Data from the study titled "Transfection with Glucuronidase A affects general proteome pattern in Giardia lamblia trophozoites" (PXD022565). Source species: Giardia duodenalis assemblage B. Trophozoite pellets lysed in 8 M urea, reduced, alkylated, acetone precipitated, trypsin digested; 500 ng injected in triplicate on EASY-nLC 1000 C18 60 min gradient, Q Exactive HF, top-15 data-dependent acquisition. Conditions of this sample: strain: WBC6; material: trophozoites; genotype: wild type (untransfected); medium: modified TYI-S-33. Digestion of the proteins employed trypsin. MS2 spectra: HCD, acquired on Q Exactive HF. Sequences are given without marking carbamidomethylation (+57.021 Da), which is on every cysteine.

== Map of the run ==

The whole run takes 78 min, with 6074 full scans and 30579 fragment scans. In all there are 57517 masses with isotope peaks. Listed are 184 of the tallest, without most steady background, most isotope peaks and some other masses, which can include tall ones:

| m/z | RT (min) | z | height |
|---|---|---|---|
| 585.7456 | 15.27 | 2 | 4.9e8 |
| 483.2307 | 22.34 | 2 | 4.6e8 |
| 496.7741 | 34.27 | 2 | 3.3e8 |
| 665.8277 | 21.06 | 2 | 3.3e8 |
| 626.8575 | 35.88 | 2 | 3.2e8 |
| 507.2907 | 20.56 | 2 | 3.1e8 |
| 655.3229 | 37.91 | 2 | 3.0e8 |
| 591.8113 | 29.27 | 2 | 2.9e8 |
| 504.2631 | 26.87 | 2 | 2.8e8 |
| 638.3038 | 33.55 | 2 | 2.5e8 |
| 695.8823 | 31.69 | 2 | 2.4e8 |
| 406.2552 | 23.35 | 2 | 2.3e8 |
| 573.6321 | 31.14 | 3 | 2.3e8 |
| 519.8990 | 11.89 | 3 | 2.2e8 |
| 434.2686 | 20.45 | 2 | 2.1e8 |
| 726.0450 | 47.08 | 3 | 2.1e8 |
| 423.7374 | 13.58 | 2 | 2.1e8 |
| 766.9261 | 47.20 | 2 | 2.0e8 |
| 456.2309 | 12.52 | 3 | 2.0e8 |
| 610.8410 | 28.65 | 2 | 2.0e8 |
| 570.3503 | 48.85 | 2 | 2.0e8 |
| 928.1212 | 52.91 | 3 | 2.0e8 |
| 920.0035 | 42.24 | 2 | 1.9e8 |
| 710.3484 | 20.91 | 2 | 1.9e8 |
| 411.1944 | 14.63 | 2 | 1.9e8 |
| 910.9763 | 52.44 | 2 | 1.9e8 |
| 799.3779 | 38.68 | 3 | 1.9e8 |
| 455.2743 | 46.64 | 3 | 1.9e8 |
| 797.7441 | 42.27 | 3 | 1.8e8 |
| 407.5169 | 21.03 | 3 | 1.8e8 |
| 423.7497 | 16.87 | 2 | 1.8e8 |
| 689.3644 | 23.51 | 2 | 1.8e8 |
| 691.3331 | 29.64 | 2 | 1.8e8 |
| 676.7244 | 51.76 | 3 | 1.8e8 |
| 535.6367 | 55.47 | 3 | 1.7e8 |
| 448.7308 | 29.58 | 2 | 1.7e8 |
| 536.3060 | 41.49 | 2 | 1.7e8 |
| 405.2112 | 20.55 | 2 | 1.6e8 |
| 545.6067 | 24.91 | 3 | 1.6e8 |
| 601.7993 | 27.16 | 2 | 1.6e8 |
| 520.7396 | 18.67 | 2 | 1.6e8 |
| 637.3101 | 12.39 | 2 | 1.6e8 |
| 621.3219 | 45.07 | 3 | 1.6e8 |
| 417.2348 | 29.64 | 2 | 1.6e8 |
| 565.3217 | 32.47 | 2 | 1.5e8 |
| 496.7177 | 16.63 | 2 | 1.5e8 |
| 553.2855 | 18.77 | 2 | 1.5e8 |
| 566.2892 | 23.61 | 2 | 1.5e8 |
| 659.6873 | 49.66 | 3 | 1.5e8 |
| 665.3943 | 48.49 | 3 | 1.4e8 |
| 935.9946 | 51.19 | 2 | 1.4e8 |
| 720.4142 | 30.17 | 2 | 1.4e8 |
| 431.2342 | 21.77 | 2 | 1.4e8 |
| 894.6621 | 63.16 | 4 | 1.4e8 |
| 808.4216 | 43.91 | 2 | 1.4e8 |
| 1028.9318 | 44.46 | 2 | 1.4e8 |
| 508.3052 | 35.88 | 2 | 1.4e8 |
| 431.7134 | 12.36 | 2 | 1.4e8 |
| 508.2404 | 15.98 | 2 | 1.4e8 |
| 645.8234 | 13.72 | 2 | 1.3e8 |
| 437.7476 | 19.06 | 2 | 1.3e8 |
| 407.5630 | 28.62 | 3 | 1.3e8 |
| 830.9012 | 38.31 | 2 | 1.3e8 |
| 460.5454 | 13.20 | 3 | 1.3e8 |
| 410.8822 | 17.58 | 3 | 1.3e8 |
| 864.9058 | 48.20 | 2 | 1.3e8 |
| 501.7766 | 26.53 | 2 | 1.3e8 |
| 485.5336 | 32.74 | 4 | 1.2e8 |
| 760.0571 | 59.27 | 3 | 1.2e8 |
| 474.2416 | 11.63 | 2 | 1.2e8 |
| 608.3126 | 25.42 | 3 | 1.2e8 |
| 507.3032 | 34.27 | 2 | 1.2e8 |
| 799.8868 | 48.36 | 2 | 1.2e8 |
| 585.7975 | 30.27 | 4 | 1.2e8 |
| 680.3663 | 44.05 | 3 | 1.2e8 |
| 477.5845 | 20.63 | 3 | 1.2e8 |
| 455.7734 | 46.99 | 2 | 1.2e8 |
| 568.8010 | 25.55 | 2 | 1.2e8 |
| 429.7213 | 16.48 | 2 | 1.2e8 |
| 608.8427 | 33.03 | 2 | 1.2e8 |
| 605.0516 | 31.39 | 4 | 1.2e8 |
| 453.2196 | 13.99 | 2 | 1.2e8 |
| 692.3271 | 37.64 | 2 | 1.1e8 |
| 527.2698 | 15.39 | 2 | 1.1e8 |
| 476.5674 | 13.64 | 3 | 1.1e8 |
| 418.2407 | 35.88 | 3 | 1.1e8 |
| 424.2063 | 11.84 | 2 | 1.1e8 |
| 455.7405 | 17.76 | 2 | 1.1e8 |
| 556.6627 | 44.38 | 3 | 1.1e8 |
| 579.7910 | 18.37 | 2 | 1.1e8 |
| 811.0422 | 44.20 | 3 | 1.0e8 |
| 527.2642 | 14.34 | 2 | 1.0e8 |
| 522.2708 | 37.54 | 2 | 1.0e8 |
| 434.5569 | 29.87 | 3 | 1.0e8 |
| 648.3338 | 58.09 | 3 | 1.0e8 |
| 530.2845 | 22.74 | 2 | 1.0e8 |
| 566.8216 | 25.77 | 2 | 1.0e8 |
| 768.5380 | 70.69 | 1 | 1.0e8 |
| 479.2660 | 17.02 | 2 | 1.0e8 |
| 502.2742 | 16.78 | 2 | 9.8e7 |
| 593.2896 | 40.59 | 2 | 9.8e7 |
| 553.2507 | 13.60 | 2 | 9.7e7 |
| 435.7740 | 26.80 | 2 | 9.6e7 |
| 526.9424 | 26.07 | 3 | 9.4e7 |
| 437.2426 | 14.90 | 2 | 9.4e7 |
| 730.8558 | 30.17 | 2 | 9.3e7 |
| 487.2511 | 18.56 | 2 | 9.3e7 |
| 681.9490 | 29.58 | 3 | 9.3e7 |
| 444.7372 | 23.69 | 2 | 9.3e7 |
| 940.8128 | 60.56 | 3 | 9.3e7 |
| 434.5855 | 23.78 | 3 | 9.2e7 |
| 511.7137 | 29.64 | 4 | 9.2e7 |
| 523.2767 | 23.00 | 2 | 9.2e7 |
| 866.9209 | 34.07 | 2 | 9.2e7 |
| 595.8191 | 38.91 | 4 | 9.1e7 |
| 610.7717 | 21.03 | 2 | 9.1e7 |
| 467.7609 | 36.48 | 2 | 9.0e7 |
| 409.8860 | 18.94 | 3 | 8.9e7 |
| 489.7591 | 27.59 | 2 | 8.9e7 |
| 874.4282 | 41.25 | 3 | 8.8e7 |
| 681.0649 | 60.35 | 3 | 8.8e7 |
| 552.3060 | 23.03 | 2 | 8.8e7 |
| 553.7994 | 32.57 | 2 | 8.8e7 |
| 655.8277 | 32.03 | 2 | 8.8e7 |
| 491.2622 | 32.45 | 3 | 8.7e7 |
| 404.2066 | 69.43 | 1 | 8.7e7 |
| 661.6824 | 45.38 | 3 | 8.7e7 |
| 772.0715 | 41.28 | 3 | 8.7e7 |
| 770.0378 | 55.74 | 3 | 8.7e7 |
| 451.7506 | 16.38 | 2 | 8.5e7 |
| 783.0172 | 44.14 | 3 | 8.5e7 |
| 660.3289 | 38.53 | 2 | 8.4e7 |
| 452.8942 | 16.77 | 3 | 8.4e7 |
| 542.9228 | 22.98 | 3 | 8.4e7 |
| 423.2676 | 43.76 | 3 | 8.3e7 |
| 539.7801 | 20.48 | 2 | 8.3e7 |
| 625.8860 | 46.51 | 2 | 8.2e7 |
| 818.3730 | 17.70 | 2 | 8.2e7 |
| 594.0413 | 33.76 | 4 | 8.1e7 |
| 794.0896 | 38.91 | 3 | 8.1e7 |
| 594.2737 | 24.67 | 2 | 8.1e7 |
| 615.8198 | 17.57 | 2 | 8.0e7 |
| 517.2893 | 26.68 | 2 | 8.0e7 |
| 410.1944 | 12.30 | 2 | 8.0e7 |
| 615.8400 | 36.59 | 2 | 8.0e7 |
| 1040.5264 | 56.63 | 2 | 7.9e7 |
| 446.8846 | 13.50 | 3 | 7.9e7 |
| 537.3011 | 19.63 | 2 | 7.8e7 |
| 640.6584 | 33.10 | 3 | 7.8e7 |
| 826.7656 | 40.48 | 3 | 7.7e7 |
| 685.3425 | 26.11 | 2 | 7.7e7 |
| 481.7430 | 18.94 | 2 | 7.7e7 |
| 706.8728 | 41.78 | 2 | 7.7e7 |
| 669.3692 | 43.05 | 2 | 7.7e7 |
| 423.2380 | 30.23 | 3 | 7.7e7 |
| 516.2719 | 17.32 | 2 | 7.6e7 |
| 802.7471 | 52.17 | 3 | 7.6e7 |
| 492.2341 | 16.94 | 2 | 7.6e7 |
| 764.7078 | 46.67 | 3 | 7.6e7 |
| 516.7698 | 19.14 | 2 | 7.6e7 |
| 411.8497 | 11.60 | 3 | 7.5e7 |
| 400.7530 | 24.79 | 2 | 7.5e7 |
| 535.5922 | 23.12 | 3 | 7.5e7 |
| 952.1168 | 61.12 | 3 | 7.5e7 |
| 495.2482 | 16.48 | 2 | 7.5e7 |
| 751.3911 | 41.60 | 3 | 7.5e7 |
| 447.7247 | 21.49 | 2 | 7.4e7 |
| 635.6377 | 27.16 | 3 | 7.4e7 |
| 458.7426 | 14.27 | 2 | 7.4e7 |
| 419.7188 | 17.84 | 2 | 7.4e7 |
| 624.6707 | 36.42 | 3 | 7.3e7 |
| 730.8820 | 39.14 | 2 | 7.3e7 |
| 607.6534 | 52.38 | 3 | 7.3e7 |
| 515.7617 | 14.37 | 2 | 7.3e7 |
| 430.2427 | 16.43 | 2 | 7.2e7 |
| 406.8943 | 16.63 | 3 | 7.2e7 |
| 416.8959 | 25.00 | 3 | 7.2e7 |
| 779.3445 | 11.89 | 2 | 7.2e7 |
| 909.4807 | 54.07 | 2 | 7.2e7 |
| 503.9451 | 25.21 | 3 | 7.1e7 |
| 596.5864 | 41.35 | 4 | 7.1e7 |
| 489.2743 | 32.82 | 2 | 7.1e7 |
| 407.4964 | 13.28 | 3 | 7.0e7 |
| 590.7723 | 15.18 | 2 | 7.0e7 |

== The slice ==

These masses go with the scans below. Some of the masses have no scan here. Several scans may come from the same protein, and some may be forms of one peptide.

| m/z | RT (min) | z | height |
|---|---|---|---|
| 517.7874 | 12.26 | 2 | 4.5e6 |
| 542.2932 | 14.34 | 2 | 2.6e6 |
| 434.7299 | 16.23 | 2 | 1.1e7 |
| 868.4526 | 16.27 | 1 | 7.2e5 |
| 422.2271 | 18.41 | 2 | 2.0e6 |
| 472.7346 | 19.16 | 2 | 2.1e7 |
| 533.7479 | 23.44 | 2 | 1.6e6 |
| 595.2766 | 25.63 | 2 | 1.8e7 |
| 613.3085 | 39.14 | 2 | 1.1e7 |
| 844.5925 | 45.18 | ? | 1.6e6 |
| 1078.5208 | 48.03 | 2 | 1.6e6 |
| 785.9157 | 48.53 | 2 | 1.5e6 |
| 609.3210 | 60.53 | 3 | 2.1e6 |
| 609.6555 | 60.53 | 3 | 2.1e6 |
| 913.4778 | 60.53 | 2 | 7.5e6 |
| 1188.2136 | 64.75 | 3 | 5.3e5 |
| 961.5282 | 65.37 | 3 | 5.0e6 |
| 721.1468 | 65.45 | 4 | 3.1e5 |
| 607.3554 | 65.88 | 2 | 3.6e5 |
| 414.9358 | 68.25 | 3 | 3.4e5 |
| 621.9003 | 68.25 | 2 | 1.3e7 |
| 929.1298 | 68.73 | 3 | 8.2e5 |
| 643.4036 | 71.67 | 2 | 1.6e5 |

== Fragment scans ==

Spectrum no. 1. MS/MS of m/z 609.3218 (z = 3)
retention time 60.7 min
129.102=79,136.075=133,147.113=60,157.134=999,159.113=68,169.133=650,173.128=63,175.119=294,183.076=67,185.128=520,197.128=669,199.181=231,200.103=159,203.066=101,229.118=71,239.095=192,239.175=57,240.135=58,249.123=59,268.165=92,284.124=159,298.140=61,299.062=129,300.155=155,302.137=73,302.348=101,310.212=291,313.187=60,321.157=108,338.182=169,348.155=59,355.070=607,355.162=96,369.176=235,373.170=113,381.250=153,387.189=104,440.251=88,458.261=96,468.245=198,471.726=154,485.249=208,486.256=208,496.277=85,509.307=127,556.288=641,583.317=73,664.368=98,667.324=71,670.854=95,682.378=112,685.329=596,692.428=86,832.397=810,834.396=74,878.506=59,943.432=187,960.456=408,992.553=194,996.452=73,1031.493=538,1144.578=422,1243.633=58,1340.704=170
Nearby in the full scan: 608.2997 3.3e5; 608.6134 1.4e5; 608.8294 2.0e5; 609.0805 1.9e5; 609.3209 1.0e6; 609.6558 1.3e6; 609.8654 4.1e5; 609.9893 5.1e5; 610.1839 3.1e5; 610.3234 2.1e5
Leading candidate: ALDSVPVLAQFEAFYR
Reliability: 99%
Peak annotations: y1 175.119; y2 338.182; y3 485.249; y4 556.288; y5 685.329; y6 832.397; y7 960.456; y8 1031.493; y9 1144.578; y11 1340.704; y11++ 670.854; b2 185.128; b3 300.155; b4 387.189; b5 486.256; b7 682.378; y2-NH3 321.157; y5-H2O 667.324; y7-NH3 943.432; y7-H2O++ 471.726; b4-H2O 369.176; b5-H2O 468.245; b7-H2O 664.368; a2 157.134; a5 458.261; internal VP-CO 169.133; internal VP 197.128; internal AQ 200.103; internal DS 203.066; internal LD 229.118; internal DSV-H2O 284.124; internal DSV 302.137; internal PVL 310.212; internal LAQ 313.187; internal FEA 348.155; internal PVLA 381.250; internal PVLAQ 509.307; immonium Y 136.075

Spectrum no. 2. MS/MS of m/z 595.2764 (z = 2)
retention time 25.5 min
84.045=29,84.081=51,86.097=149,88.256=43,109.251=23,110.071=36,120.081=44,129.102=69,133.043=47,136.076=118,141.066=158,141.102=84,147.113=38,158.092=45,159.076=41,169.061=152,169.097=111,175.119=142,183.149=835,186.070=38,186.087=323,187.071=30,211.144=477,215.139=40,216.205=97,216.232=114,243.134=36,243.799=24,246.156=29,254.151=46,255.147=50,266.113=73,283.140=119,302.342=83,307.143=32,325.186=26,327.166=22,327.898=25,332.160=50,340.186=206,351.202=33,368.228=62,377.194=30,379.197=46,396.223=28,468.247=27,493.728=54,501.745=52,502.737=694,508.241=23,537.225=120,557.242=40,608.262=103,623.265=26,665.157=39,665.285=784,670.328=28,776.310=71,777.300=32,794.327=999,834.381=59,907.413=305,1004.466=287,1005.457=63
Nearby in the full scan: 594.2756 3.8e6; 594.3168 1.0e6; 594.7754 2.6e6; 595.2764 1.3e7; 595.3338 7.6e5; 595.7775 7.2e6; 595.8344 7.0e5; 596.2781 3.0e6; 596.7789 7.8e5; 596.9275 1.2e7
Leading candidate: ANPLEGACMAR
Reliability: 99%
Peak annotations: y1 175.119; y2 246.156; y3 377.194; y4 537.225; y5 608.262; y6 665.285; y7 794.327; y8 907.413; y9 1004.466; y9++ 502.737; b2 186.087; b3 283.140; b4 396.223; y7-H2O 776.310; y7-NH3 777.300; y9-H2O++ 493.728; b2-NH3 169.061; b3-NH3 266.113; b4-NH3 379.197; b5-NH3 508.241; a2 158.092; a3 255.147; a4 368.228; internal EG-CO 159.076; internal PL-CO 183.149; internal EG 187.071; internal PL 211.144; internal LE-CO 215.139; internal LE 243.134; internal NPL 325.186; internal PLE 340.186; internal PLEGA 468.247; immonium E-H2O 84.045; immonium L/I 86.097; immonium C(cam) 133.043

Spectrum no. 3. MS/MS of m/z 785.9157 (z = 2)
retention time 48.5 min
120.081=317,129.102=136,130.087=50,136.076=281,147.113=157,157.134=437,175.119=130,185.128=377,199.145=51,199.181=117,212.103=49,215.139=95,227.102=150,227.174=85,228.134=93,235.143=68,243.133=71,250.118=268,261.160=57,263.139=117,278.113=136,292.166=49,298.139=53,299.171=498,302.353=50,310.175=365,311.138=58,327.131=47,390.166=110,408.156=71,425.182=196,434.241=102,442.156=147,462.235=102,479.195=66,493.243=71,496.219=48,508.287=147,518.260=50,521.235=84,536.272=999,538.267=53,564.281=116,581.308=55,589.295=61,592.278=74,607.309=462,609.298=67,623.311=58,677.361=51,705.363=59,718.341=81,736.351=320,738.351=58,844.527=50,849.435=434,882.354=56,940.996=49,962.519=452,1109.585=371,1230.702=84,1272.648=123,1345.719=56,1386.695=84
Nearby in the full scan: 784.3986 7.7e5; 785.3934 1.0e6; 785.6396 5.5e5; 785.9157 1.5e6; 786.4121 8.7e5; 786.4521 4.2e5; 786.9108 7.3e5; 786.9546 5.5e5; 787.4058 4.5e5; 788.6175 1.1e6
Leading candidate: ALNYFLLEAPEYK
Reliability: 90%
Peak annotations: y1 147.113; y2 310.175; y4 536.272; y5 607.309; y6 736.351; y7 849.435; y8 962.519; y9 1109.585; y10 1272.648; y11 1386.695; b2 185.128; b3 299.171; b4 462.235; b5 609.298; y1-H2O 129.102; y1-NH3 130.087; y2-H2O 292.166; y4-H2O 518.260; y5-H2O 589.295; y6-H2O 718.341; b5-NH3 592.278; b6-NH3 705.363; a2 157.134; a4 434.241; a5 581.308; internal LL-CO 199.181; internal LE-CO 215.139; internal PE 227.102; internal LL 227.174; internal LN 228.134; internal LE 243.133; internal NY-CO 250.118; internal FL 261.160; internal NY 278.113; internal EAP 298.139; internal YF 311.138; internal PEY 390.166; internal NYF 425.182; internal LNYF 538.267; immonium F 120.081; immonium Y 136.076

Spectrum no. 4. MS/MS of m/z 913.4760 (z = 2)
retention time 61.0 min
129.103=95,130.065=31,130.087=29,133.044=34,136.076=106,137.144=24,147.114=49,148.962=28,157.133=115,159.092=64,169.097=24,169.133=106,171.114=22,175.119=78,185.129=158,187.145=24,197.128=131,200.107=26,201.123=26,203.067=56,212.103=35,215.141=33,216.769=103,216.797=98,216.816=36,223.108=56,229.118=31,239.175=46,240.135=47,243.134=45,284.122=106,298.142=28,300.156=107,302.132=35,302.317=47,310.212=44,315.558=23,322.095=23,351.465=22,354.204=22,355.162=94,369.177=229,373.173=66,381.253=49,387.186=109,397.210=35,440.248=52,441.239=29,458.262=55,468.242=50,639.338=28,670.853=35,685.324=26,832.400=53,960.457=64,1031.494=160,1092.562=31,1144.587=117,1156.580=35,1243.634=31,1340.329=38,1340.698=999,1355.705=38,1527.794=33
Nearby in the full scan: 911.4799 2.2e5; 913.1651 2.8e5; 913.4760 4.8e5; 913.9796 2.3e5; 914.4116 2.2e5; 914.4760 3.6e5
The same neutral mass as scan 1, at another charge and at about the same time. Shared peaks include scan 1's y1, y5, y6, y7, y8, y9, y11 and y11++.
Leading candidate: ALDSVPVLAQFEAFYR
Reliability: 99%
Peak annotations: y1 175.119; y5 685.324; y6 832.400; y7 960.457; y8 1031.494; y9 1144.587; y10 1243.634; y11 1340.698; y11++ 670.853; b2 185.129; b3 300.156; b4 387.186; b4-H2O 369.177; b5-H2O 468.242; a2 157.133; internal VP-CO 169.133; internal VP 197.128; internal LD-CO 201.123; internal DS 203.067; internal LD 229.118; internal DSV-H2O 284.122; internal DSV 302.132; internal PVL 310.212; immonium Y 136.076

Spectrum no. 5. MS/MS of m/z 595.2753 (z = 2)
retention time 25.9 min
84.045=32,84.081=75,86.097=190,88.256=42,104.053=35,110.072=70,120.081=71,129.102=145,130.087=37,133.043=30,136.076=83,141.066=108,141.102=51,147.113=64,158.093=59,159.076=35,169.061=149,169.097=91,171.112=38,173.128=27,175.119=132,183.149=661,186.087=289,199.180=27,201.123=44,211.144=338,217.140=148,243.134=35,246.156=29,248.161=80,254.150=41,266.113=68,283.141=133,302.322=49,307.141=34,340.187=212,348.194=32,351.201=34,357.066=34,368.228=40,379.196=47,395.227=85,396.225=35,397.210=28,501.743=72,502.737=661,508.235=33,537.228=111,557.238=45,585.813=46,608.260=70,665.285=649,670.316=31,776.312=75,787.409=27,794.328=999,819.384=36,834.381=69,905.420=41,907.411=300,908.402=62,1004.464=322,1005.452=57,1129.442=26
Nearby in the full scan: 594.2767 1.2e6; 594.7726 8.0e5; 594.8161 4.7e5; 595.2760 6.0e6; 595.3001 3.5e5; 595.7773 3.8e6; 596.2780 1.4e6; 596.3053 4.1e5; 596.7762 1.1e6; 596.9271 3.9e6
The same precursor as scan 2 and at about the same time. The peaks in common include scan 2's y2, y4, y5, y6, y7, y8, y9 and y9++.
Leading candidate: ANPLEGACMAR
Reliability: 99%
Peak annotations: y1 175.119; y2 246.156; y4 537.228; y5 608.260; y6 665.285; y7 794.328; y8 907.411; y9 1004.464; y9++ 502.737; b2 186.087; b3 283.141; b4 396.225; y7-H2O 776.312; b2-NH3 169.061; b3-NH3 266.113; b4-NH3 379.196; b5-NH3 508.235; a2 158.093; a4 368.228; internal PL-CO 183.149; internal PL 211.144; internal LE 243.134; internal PLE 340.187; internal PLEG 397.210; immonium E-H2O 84.045; immonium L/I 86.097; immonium M 104.053; immonium C(cam) 133.043

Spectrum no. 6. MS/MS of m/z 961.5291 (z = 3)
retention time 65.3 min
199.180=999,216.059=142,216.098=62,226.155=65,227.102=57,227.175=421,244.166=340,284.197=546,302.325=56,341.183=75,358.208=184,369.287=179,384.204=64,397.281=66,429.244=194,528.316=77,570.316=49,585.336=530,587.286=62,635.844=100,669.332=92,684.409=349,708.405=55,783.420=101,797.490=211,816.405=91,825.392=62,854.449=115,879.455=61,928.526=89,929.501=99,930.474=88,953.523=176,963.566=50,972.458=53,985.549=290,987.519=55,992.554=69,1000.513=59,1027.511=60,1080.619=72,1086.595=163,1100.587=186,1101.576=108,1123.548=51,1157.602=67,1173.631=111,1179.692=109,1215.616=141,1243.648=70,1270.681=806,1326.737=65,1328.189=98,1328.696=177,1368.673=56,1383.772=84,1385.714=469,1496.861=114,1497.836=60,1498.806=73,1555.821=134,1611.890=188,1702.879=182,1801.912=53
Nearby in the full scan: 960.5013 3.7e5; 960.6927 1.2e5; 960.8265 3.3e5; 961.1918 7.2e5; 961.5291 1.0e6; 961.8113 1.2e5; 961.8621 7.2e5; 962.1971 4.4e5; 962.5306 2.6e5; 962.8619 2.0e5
Leading candidate: IIGINTALFHVFGIDPSTGMLVGVANPK at M+1
Reliability: 99%
Peak annotations: y2 244.166; y3 358.208; y4 429.244; y5 528.316; y6 585.336; y7 684.409; y8 797.490; y9 928.526; y10 985.549; y11 1086.595; y12 1173.631; y13 1270.681; y13++ 635.844; y14 1385.714; y15 1498.806; y16 1555.821; y17 1702.879; y26++ 1328.189; b2 227.175; b3 284.197; b4 397.281; b10 1080.619; b11 1179.692; b13 1383.772; b14 1496.861; b15 1611.890; y2-H2O 226.155; y3-NH3 341.183; y14-NH3 1368.673; a2 199.180; a4 369.287; internal NT 216.098; internal FHV 384.204; internal PSTGML 587.286; y26++ 13C 1328.696

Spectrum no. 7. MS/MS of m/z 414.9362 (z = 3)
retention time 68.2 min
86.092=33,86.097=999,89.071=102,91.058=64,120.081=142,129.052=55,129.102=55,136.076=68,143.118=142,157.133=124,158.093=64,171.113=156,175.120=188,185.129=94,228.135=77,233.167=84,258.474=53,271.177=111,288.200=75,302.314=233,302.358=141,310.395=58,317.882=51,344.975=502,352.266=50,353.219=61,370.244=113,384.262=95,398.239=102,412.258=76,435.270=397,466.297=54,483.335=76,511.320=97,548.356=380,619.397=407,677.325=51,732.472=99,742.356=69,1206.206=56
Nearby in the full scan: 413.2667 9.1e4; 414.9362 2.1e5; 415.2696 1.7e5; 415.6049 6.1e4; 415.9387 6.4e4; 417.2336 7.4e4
Leading candidate: VAGIGLLALFLR
Reliability: 99%
Peak annotations: y1 175.120; y2 288.200; y3 435.270; y4 548.356; y5 619.397; y6 732.472; b2 171.113; b3 228.135; b5 398.239; b6 511.320; y1-NH3 158.093; y2-NH3 271.177; a2 143.118; a5 370.244; internal LA-CO 157.133; internal LA 185.129; immonium L/I 86.097; immonium F 120.081

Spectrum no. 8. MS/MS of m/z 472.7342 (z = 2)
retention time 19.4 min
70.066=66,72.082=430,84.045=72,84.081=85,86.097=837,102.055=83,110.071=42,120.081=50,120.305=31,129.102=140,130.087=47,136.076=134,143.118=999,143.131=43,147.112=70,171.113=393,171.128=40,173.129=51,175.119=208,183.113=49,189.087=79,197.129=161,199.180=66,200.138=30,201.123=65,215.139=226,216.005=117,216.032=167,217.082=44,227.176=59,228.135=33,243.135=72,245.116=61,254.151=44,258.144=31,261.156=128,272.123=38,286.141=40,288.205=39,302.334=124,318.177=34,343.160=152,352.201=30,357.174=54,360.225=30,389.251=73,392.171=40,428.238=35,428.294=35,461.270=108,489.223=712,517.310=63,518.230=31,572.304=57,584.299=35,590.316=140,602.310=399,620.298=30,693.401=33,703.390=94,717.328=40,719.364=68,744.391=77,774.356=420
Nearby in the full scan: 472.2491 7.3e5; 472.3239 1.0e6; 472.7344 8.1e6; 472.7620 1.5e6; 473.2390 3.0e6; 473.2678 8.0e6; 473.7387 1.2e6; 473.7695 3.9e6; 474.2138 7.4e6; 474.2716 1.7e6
Leading candidate: AVGDIPGCR
Reliability: 99%
Peak annotations: y1 175.119; y3 392.171; y4 489.223; y4++ 245.116; y5 602.310; y6 717.328; y7 774.356; b2 171.113; b3 228.135; b4 343.160; a2 143.118; a3 200.138; internal VGD 272.123; internal GDI 286.141; immonium P 70.066; immonium V 72.082; immonium L/I 86.097

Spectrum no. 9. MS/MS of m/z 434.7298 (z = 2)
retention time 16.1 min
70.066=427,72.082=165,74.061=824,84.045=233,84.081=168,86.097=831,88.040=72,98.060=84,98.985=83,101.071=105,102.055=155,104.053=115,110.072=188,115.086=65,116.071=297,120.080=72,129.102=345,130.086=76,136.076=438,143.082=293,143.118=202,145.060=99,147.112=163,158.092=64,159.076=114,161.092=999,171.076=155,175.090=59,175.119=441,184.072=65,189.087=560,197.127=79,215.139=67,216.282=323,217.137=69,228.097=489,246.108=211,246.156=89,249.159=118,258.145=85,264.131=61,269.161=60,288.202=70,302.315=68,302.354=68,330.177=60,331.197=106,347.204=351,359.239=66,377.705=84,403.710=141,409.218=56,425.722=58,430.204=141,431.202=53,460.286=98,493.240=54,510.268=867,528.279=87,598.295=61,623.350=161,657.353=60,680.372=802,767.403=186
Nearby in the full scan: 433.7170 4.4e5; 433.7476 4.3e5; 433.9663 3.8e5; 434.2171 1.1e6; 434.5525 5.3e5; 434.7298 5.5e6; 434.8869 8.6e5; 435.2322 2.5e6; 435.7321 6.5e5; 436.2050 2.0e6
Leading candidate: TSGLYTAR
Reliability: 99%
Peak annotations: y1 175.119; y2 246.156; y3 347.204; y4 510.268; y5 623.350; y6 680.372; y7 767.403; b2 189.087; b3 246.108; y1-NH3 158.092; y3-NH3 330.177; y4-NH3 493.240; b2-H2O 171.076; b3-H2O 228.097; a1 74.061; a2 161.092; precursor-H2O++ 425.722; internal SG 145.060; internal SGL 258.145; immonium L/I 86.097; immonium Y 136.076

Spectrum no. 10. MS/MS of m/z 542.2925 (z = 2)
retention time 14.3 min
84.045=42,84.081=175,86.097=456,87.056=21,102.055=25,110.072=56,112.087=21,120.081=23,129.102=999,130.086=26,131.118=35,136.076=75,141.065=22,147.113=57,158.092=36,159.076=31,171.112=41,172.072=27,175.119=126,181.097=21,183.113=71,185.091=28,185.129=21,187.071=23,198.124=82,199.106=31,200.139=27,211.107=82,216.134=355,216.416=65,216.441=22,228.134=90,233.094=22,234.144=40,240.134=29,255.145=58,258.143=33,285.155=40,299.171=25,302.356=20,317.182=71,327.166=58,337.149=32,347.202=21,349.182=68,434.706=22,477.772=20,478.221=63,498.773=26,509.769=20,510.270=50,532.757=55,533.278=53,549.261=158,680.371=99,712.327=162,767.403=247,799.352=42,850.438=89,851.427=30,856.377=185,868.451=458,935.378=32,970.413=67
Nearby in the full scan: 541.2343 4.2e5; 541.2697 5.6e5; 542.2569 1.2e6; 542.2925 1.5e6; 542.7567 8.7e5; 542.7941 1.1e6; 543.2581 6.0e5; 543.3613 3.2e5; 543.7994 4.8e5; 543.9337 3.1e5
Compared with scan 9, this peptide measures about 215.13 Da heavier. Recurring here: scan 9's y1, y3, y4, y6 and y7.
Leading candidate: SKTSGLYTAR
Reliability: 99%
Peak annotations: y1 175.119; y3 347.202; y4 510.270; y6 680.371; y7 767.403; y8 868.451; y9++ 498.773; b2 216.134; b3 317.182; y1-NH3 158.092; y8-H2O 850.438; y8-NH3 851.427; b2-H2O 198.124; b2-NH3 199.106; b3-H2O 299.171; internal GL 171.112; internal SGL-H2O 240.134; internal SGL 258.143; immonium K-NH3 84.081; immonium L/I 86.097; immonium R-NH3 112.087; immonium Y 136.076
Likely interfering peptide: LNGSYAESSR [z=2] - b2 228.134; b3 285.155; y3 349.182; y4 478.221; y5 549.261; y6 712.327; y7 799.352; y8 856.377

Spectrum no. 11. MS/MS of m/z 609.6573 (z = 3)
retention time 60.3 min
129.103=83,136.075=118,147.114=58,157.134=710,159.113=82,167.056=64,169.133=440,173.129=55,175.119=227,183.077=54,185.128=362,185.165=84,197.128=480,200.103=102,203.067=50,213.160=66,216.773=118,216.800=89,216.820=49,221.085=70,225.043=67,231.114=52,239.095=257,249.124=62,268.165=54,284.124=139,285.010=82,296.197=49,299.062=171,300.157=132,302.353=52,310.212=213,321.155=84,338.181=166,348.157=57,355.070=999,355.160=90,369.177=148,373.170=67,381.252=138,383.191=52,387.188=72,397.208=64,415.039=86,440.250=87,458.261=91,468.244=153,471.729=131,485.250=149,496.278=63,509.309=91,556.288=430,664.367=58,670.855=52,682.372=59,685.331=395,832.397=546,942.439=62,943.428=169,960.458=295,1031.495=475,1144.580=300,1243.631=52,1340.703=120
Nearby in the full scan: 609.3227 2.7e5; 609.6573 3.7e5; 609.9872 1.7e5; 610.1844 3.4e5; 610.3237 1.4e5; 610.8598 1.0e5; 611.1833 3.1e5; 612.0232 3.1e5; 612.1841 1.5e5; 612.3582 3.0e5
Leading candidate: ALDSVPVLAQFEAFYR at M+1
Reliability: 99%
Peak annotations: y1 175.119; y2 338.181; y3 485.250; y4 556.288; y5 685.331; y6 832.397; y7 960.458; y8 1031.495; y9 1144.580; y11 1340.703; y11++ 670.855; b2 185.128; b3 300.157; b4 387.188; b7 682.372; y2-NH3 321.155; y7-H2O 942.439; y7-NH3 943.428; y7-H2O++ 471.729; b4-H2O 369.177; b5-H2O 468.244; b7-H2O 664.367; a2 157.134; internal VP-CO 169.133; internal VL-CO 185.165; internal VP 197.128; internal AQ 200.103; internal DS 203.067; internal VL 213.160; internal VPV 296.197; internal PVL 310.212; internal FEA 348.157; internal PVLA 381.252; internal PVLAQ 509.309; immonium Y 136.075

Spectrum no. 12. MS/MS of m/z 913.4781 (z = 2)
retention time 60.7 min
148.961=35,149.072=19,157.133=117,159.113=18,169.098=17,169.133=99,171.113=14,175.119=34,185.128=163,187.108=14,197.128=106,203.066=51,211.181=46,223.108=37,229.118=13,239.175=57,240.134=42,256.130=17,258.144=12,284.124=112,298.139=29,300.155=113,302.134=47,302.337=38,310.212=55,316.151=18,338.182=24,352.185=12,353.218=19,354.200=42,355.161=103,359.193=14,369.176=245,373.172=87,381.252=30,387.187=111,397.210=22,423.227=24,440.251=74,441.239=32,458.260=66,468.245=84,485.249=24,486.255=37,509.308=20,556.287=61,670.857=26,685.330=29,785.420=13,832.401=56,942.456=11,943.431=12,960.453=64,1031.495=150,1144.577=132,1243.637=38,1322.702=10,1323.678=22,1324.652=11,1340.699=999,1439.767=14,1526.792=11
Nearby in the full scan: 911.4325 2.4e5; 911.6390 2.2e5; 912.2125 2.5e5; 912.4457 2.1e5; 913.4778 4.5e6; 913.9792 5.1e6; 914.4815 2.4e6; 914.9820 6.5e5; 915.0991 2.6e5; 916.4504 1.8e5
Same neutral mass as scan 1, at another charge and at about the same time. Recurring here: scan 1's y4, y5, y6, y7, y8, y9, y11 and y11++.
Leading candidate: ALDSVPVLAQFEAFYR
Reliability: 99%
Peak annotations: y1 175.119; y2 338.182; y3 485.249; y4 556.287; y5 685.330; y6 832.401; y7 960.453; y8 1031.495; y9 1144.577; y10 1243.637; y11 1340.699; y11++ 670.857; y12 1439.767; y13 1526.792; b2 185.128; b3 300.155; b4 387.187; b5 486.255; y7-NH3 943.431; b4-H2O 369.176; b5-H2O 468.245; a2 157.133; a4 359.193; a5 458.260; internal SV-CO 159.113; internal SV-H2O 169.098; internal VP-CO 169.133; internal SV 187.108; internal VP 197.128; internal DS 203.066; internal LD 229.118; internal DSV-H2O 284.124; internal LDS-H2O 298.139; internal DSV 302.134; internal PVL 310.212; internal LDS 316.151; internal PVLA 381.252; internal PVLAQ 509.308

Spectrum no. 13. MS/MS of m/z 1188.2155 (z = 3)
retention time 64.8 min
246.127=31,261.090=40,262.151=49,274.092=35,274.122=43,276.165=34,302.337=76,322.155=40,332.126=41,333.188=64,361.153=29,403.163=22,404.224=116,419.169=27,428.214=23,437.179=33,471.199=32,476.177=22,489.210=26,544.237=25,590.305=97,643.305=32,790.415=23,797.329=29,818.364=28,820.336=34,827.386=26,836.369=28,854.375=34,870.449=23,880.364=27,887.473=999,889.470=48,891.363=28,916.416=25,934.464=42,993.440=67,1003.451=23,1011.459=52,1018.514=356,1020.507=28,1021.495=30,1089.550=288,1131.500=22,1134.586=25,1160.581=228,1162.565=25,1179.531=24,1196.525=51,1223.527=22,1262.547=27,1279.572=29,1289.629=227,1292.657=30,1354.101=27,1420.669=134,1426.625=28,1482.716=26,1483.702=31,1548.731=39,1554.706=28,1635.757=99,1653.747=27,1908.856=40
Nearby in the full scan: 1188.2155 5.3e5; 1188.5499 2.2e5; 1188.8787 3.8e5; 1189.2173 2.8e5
Leading candidate: unknown

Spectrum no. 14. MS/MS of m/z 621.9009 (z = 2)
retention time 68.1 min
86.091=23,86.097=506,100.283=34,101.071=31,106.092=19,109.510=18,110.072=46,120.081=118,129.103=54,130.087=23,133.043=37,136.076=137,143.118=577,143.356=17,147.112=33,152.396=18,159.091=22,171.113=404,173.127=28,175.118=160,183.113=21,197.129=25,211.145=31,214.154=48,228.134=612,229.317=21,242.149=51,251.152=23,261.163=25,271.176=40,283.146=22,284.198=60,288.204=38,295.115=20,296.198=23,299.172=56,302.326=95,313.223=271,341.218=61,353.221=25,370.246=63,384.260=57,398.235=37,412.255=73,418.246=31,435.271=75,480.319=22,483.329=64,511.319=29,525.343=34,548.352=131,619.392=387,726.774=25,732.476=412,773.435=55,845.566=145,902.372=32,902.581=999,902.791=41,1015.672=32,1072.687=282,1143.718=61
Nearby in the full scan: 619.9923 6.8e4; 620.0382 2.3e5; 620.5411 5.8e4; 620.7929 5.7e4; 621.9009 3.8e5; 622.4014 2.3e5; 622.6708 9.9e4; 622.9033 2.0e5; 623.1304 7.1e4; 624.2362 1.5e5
Same neutral mass as scan 7, in a different charge state and at about the same time. Recurring here: that scan's b5, b6, y1, y2, y3, y4, y5 and y6.
Leading candidate: VAGIGLLALFLR
Reliability: 99%
Peak annotations: y1 175.118; y2 288.204; y3 435.271; y4 548.352; y5 619.392; y6 732.476; y7 845.566; y8 902.581; y9 1015.672; y10 1072.687; y11 1143.718; b2 171.113; b3 228.134; b4 341.218; b5 398.235; b6 511.319; y2-NH3 271.176; y3-NH3 418.246; a2 143.118; a4 313.223; a5 370.246; a6 483.329; internal AGI 242.149; internal IGL 284.198; internal AGIG 299.172; immonium L/I 86.097; immonium F 120.081

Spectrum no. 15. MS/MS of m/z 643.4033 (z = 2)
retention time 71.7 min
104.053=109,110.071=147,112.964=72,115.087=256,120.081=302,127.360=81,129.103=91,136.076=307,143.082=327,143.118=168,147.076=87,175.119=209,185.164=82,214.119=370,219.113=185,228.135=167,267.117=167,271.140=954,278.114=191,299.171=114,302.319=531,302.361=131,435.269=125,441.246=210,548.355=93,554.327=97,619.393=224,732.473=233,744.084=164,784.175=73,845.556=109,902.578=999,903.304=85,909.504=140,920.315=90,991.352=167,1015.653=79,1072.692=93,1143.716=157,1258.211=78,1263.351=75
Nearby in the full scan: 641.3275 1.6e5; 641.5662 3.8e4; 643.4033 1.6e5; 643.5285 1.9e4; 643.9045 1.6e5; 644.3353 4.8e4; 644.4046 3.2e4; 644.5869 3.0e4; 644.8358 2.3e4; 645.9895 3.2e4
Against scan 14, this peptide measures about 43.00 Da heavier. Shared peaks include that scan's y4, y5, y6, y7, y8, y9, y10 and y11. Moved by the same mass: scan 14's b2 to 214.119, b3 to 271.140, b5 to 441.246, b6 to 554.327.
Leading candidate: (+43.01)-VAGIGLLALFLR
Reliability: 90%
Peak annotations: y1 175.119; y3 435.269; y4 548.355; y5 619.393; y6 732.473; y7 845.556; y8 902.578; y9 1015.653; y10 1072.692; y11 1143.716; b1 143.082; b2 214.119; b3 271.140; b5 441.246; b6 554.327; a1 115.087; internal GIG 228.135; internal AGIG 299.171; immonium F 120.081

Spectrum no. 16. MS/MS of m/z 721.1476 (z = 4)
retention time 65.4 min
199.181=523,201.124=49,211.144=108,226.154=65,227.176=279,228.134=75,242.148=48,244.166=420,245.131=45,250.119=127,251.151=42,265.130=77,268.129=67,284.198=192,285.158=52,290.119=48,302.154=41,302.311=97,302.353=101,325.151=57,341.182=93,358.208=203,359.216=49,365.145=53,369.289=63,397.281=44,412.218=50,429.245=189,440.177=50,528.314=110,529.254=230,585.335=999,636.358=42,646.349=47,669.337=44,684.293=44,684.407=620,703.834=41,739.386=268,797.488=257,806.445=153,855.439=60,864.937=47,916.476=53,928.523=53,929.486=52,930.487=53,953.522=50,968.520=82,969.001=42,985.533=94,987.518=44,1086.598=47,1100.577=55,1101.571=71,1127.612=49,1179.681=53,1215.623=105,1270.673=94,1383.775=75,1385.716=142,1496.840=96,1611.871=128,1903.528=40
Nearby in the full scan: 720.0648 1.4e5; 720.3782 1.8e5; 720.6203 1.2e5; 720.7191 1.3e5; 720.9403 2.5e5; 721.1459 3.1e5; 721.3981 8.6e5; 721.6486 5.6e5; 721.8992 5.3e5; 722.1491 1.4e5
Leading candidate: IIGINTALFHVFGIDPSTGMLVGVANPK
Reliability: 99%
Peak annotations: y2 244.166; y3 358.208; y4 429.245; y5 528.314; y6 585.335; y7 684.407; y8 797.488; y9 928.523; y10 985.533; y11 1086.598; y13 1270.673; y14 1385.716; b2 227.176; b3 284.198; b4 397.281; b11 1179.681; b13 1383.775; b14 1496.840; b15 1611.871; b15++ 806.445; y2-H2O 226.154; y3-NH3 341.182; y4-NH3 412.218; y10-NH3 968.520; b19-NH3++ 969.001; a2 199.181; internal IN 228.134; internal ML 245.131; internal GIN 285.158; internal TGM 290.119; internal GML 302.154

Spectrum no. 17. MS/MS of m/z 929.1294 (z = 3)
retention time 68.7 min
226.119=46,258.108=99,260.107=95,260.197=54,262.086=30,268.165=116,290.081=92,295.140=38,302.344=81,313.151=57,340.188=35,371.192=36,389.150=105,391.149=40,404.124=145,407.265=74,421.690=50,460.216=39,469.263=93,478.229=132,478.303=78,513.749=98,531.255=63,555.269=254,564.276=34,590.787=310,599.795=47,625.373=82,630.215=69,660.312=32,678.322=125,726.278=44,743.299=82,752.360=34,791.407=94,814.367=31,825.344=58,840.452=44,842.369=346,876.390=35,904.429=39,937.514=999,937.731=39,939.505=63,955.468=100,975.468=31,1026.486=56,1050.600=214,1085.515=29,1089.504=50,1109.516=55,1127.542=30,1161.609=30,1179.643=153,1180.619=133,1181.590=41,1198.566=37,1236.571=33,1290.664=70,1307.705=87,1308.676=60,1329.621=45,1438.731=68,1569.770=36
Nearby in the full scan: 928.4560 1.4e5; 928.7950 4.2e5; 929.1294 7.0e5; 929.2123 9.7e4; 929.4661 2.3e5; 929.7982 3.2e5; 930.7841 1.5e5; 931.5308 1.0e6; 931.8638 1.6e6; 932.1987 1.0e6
Leading candidate: CENPELVLATAMM(+15.99)QEIPSQFAFIK at M+2
Reliability: 55%
Could also be: CENPELVLATAM(+15.99)MQEIPSQFAFIK at M+2 [35%]
Peak annotations (best match): y2 260.197; y3 407.265; y4 478.303; y5 625.373; y7 840.452; y8 937.514; y8++ 469.263; y9 1050.600; y10 1179.643; y11 1307.705; b2 290.081; b3 404.124; b5 630.215; b6 743.299; b7 842.369; b8 955.468; b9 1026.486; b10 1127.542; b11 1198.566; b12 1329.621; y11-NH3 1290.664; b6-NH3 726.278; b7-NH3 825.344; a2 262.086; internal QE 258.108; internal PSQ-H2O 295.140; internal PSQ 313.151; internal PEL 340.188; internal QEI 371.192; internal PSQFA 531.255; internal PSQFAF 678.322

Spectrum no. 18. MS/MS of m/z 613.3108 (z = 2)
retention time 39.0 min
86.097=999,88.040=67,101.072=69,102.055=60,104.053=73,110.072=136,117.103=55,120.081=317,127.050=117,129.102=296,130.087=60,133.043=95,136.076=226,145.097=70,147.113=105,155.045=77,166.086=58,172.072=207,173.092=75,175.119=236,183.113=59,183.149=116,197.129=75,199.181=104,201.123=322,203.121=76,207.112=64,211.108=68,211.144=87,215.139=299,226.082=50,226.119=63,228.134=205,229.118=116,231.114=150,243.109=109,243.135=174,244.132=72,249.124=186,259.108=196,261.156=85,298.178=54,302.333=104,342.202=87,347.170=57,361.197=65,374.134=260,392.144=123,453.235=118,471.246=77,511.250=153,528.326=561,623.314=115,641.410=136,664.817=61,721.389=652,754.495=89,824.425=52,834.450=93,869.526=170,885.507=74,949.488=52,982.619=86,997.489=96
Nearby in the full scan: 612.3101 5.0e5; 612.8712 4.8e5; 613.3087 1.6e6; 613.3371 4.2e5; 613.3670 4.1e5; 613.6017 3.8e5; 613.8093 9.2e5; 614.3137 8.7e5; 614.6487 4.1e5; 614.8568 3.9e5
Leading candidate: EFDIPISYNK
Reliability: 99%
Peak annotations: y1 147.113; y2 261.156; y4 511.250; y6 721.389; y6++ 361.197; y8 949.488; b3 392.144; y1-H2O 129.102; y1-NH3 130.087; y2-NH3 244.132; b2-H2O 259.108; b3-H2O 374.134; a1 102.055; a2 249.124; internal PIS 298.178; immonium L/I 86.097; immonium D 88.040; immonium F 120.081; immonium Y 136.076

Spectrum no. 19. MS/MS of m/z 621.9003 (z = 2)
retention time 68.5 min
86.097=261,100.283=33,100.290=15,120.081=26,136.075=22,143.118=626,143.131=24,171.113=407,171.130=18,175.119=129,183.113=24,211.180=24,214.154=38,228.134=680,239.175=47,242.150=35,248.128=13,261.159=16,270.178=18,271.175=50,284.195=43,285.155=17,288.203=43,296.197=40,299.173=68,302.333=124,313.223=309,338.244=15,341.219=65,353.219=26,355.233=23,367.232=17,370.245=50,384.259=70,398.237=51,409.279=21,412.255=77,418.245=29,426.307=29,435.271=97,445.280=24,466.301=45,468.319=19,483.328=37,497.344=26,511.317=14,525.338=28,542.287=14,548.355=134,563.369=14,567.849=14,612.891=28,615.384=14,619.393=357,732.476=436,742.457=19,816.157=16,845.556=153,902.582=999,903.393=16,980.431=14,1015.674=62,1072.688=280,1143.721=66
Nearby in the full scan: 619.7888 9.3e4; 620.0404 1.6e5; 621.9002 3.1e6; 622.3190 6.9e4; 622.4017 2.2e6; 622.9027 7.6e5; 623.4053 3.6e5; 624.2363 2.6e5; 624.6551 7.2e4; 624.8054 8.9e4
Same neutral mass as scan 7, in a different charge state and at about the same time. The peaks in common include scan 7's b3, b5, y1, y2, y3, y4, y5 and y6.
Leading candidate: VAGIGLLALFLR
Reliability: 99%
Peak annotations: y1 175.119; y2 288.203; y3 435.271; y4 548.355; y5 619.393; y6 732.476; y7 845.556; y8 902.582; y9 1015.674; y10 1072.688; y11 1143.721; b2 171.113; b3 228.134; b4 341.219; b5 398.237; y2-NH3 271.175; y3-NH3 418.245; a2 143.118; a4 313.223; a5 370.245; precursor-H2O++ 612.891; internal AGI 242.150; internal LF 261.159; internal IGL 284.195; internal AGIG 299.173; internal GLLA 355.233; internal LALF 445.280; immonium L/I 86.097; immonium F 120.081

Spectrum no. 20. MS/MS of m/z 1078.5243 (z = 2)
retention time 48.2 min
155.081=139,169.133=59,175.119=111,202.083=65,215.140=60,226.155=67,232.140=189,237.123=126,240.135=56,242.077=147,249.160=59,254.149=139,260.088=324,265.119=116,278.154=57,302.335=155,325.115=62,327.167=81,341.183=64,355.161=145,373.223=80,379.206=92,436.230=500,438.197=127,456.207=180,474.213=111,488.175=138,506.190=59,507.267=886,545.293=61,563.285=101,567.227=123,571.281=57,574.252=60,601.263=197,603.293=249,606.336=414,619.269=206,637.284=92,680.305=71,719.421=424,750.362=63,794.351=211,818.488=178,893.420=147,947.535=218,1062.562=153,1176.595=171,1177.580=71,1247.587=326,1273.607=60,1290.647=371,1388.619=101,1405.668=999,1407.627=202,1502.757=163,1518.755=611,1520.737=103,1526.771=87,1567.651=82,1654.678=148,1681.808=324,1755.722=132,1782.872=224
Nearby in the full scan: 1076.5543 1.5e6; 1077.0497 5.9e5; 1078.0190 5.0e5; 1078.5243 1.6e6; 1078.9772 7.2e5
Leading candidate: DGSITYIDNNDEVLVAGFGR at M+1
Reliability: 99%
Peak annotations: y1 175.119; y2 232.140; y3 379.206; y4 436.230; y5 507.267; y6 606.336; y7 719.421; y8 818.488; y9 947.535; y10 1062.562; y11 1176.595; y12 1290.647; y13 1405.668; y14 1518.755; y15 1681.808; y16 1782.872; b3 260.088; b6 637.284; b7 750.362; y12-NH3 1273.607; b3-H2O 242.077; b4-H2O 355.161; b5-H2O 456.207; b6-H2O 619.269; internal IT 215.140; internal TY-CO 237.123; internal TY 265.119

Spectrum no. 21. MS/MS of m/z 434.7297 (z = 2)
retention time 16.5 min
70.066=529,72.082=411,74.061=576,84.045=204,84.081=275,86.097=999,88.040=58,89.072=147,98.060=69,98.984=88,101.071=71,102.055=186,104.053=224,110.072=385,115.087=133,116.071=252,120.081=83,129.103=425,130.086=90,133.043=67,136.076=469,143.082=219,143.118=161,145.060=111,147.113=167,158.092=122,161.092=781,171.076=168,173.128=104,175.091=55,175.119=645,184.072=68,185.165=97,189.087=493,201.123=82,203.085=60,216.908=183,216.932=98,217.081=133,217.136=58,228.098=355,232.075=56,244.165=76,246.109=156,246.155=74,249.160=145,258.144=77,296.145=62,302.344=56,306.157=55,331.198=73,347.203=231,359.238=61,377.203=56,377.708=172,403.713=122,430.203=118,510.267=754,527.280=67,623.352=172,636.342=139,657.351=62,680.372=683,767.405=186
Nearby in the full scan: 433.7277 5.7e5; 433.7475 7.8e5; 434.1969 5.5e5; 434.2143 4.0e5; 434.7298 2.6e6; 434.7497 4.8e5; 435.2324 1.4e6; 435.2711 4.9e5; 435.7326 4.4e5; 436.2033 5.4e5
The same precursor as scan 9 and at about the same time. The peaks in common include that scan's b3, y1, y2, y3, y4, y5, y6 and y7.
Leading candidate: TSGLYTAR
Reliability: 99%
Peak annotations: y1 175.119; y2 246.155; y3 347.203; y4 510.267; y5 623.352; y6 680.372; y7 767.405; b2 189.087; b3 246.109; y1-NH3 158.092; b2-H2O 171.076; b3-H2O 228.098; a1 74.061; a2 161.092; internal SG 145.060; internal SGL 258.144; immonium L/I 86.097; immonium Y 136.076

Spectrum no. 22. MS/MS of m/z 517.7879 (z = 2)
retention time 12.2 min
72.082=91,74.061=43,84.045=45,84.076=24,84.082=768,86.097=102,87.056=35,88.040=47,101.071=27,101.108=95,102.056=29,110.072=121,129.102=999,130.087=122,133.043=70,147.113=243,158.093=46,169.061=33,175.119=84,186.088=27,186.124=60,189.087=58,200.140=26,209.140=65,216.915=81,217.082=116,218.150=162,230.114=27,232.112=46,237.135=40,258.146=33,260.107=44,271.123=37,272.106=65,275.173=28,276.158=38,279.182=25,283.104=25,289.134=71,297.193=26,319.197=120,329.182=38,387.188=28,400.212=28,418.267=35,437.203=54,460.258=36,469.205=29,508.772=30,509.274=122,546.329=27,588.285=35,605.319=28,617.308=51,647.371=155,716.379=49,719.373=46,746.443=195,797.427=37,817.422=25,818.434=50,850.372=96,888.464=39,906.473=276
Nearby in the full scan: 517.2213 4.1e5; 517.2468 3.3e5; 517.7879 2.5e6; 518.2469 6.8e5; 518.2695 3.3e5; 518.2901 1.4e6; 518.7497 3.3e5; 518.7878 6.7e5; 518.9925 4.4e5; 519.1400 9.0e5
Leading candidate: KCVTQVTAK
Reliability: 99%
Peak annotations: y1 147.113; y2 218.150; y3 319.197; y4 418.267; y5 546.329; y6 647.371; y7 746.443; y8 906.473; b2 289.134; b5 617.308; b6 716.379; b7 817.422; b8 888.464; y1-H2O 129.102; y1-NH3 130.087; y2-H2O 200.140; b2-H2O 271.123; b2-NH3 272.106; b7-H2O++ 400.212; a1 101.108; precursor-NH3++ 509.274; internal VTQ 329.182; immonium V 72.082; immonium T 74.061; immonium Q-NH3 84.045; immonium K-NH3 84.082; immonium Q 101.071; immonium C(cam) 133.043

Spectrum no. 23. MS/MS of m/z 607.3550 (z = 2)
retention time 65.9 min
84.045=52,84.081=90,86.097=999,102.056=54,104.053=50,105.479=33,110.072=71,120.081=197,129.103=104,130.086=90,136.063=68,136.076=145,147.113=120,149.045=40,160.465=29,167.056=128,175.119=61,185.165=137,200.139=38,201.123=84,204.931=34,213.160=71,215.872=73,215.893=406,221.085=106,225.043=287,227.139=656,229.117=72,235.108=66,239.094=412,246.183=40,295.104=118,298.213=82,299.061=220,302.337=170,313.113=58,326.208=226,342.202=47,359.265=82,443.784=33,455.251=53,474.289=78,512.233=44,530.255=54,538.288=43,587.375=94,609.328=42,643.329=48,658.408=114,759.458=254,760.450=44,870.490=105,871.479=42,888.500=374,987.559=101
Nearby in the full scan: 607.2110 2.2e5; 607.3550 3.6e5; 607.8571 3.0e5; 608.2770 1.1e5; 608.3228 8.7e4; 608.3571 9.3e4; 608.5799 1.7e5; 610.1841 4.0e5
Leading candidate: (+42.01)-ALVETALDLVK
Reliability: 99%
Peak annotations: y1 147.113; y2 246.183; y3 359.265; y4 474.289; y5 587.375; y6 658.408; y7 759.458; y8 888.500; y9 987.559; b2 227.139; b3 326.208; b4 455.251; y1-H2O 129.103; y1-NH3 130.086; y8-H2O 870.490; y8-NH3 871.479; b5-H2O 538.288; b6-H2O 609.328; a3 298.213; internal LV-CO 185.165; internal VE-CO 201.123; internal LV 213.160; internal VE 229.117; internal LVE 342.202; immonium E-H2O 84.045; immonium K-NH3 84.081; immonium L/I 86.097; immonium E 102.056

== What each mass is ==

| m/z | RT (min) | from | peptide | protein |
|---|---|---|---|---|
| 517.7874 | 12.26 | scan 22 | KCVTQVTAK | - |
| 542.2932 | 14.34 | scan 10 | SKTSGLYTAR | SSU ribosomal protein S12P/S23 (A0A132NS75) |
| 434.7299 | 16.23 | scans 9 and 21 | TSGLYTAR | SSU ribosomal protein S12P/S23 (A0A132NS75) |
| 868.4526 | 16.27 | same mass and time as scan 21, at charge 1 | TSGLYTAR | SSU ribosomal protein S12P/S23 (A0A132NS75) |
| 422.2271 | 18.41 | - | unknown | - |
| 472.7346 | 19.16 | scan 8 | AVGDIPGCR | SSU ribosomal protein S12P/S23 (A0A132NS75) |
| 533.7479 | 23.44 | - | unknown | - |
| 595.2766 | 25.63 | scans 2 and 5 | ANPLEGACMAR | SSU ribosomal protein S12P/S23 (A0A132NS75) |
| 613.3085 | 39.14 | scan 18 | EFDIPISYNK | - |
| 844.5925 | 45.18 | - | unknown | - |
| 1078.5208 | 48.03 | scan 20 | DGSITYIDNNDEVLVAGFGR at M+1 | SSU ribosomal protein S12P/S23 (A0A132NS75) |
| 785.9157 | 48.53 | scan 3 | ALNYFLLEAPEYK | - |
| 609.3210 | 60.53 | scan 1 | ALDSVPVLAQFEAFYR | - |
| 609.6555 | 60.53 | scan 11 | ALDSVPVLAQFEAFYR at M+1 | - |
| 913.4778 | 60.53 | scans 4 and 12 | ALDSVPVLAQFEAFYR | - |
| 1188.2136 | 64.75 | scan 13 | unknown | - |
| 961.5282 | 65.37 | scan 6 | IIGINTALFHVFGIDPSTGMLVGVANPK at M+1 | - |
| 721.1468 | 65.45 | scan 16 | IIGINTALFHVFGIDPSTGMLVGVANPK | - |
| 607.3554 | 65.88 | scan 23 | (+42.01)-ALVETALDLVK | - |
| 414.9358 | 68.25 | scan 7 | VAGIGLLALFLR | SSU ribosomal protein S12P/S23 (A0A132NS75) |
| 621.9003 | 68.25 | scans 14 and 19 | VAGIGLLALFLR | SSU ribosomal protein S12P/S23 (A0A132NS75) |
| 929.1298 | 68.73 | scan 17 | CENPELVLATAMM(+15.99)QEIPSQFAFIK at M+2 (site uncertain) | - |
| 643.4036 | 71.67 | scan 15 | (+43.01)-VAGIGLLALFLR | SSU ribosomal protein S12P/S23 (A0A132NS75) |

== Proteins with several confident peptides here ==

- Scans 2, 5, 7, 8, 9, 10, 14, 15, 19, 20 and 21: 6 peptides of SSU ribosomal protein S12P/S23 (QR46_3110, A0A132NS75). These scans cover residues 8-17, 44-54, 94-113, 117-125 and 131-142 of its 149 residues.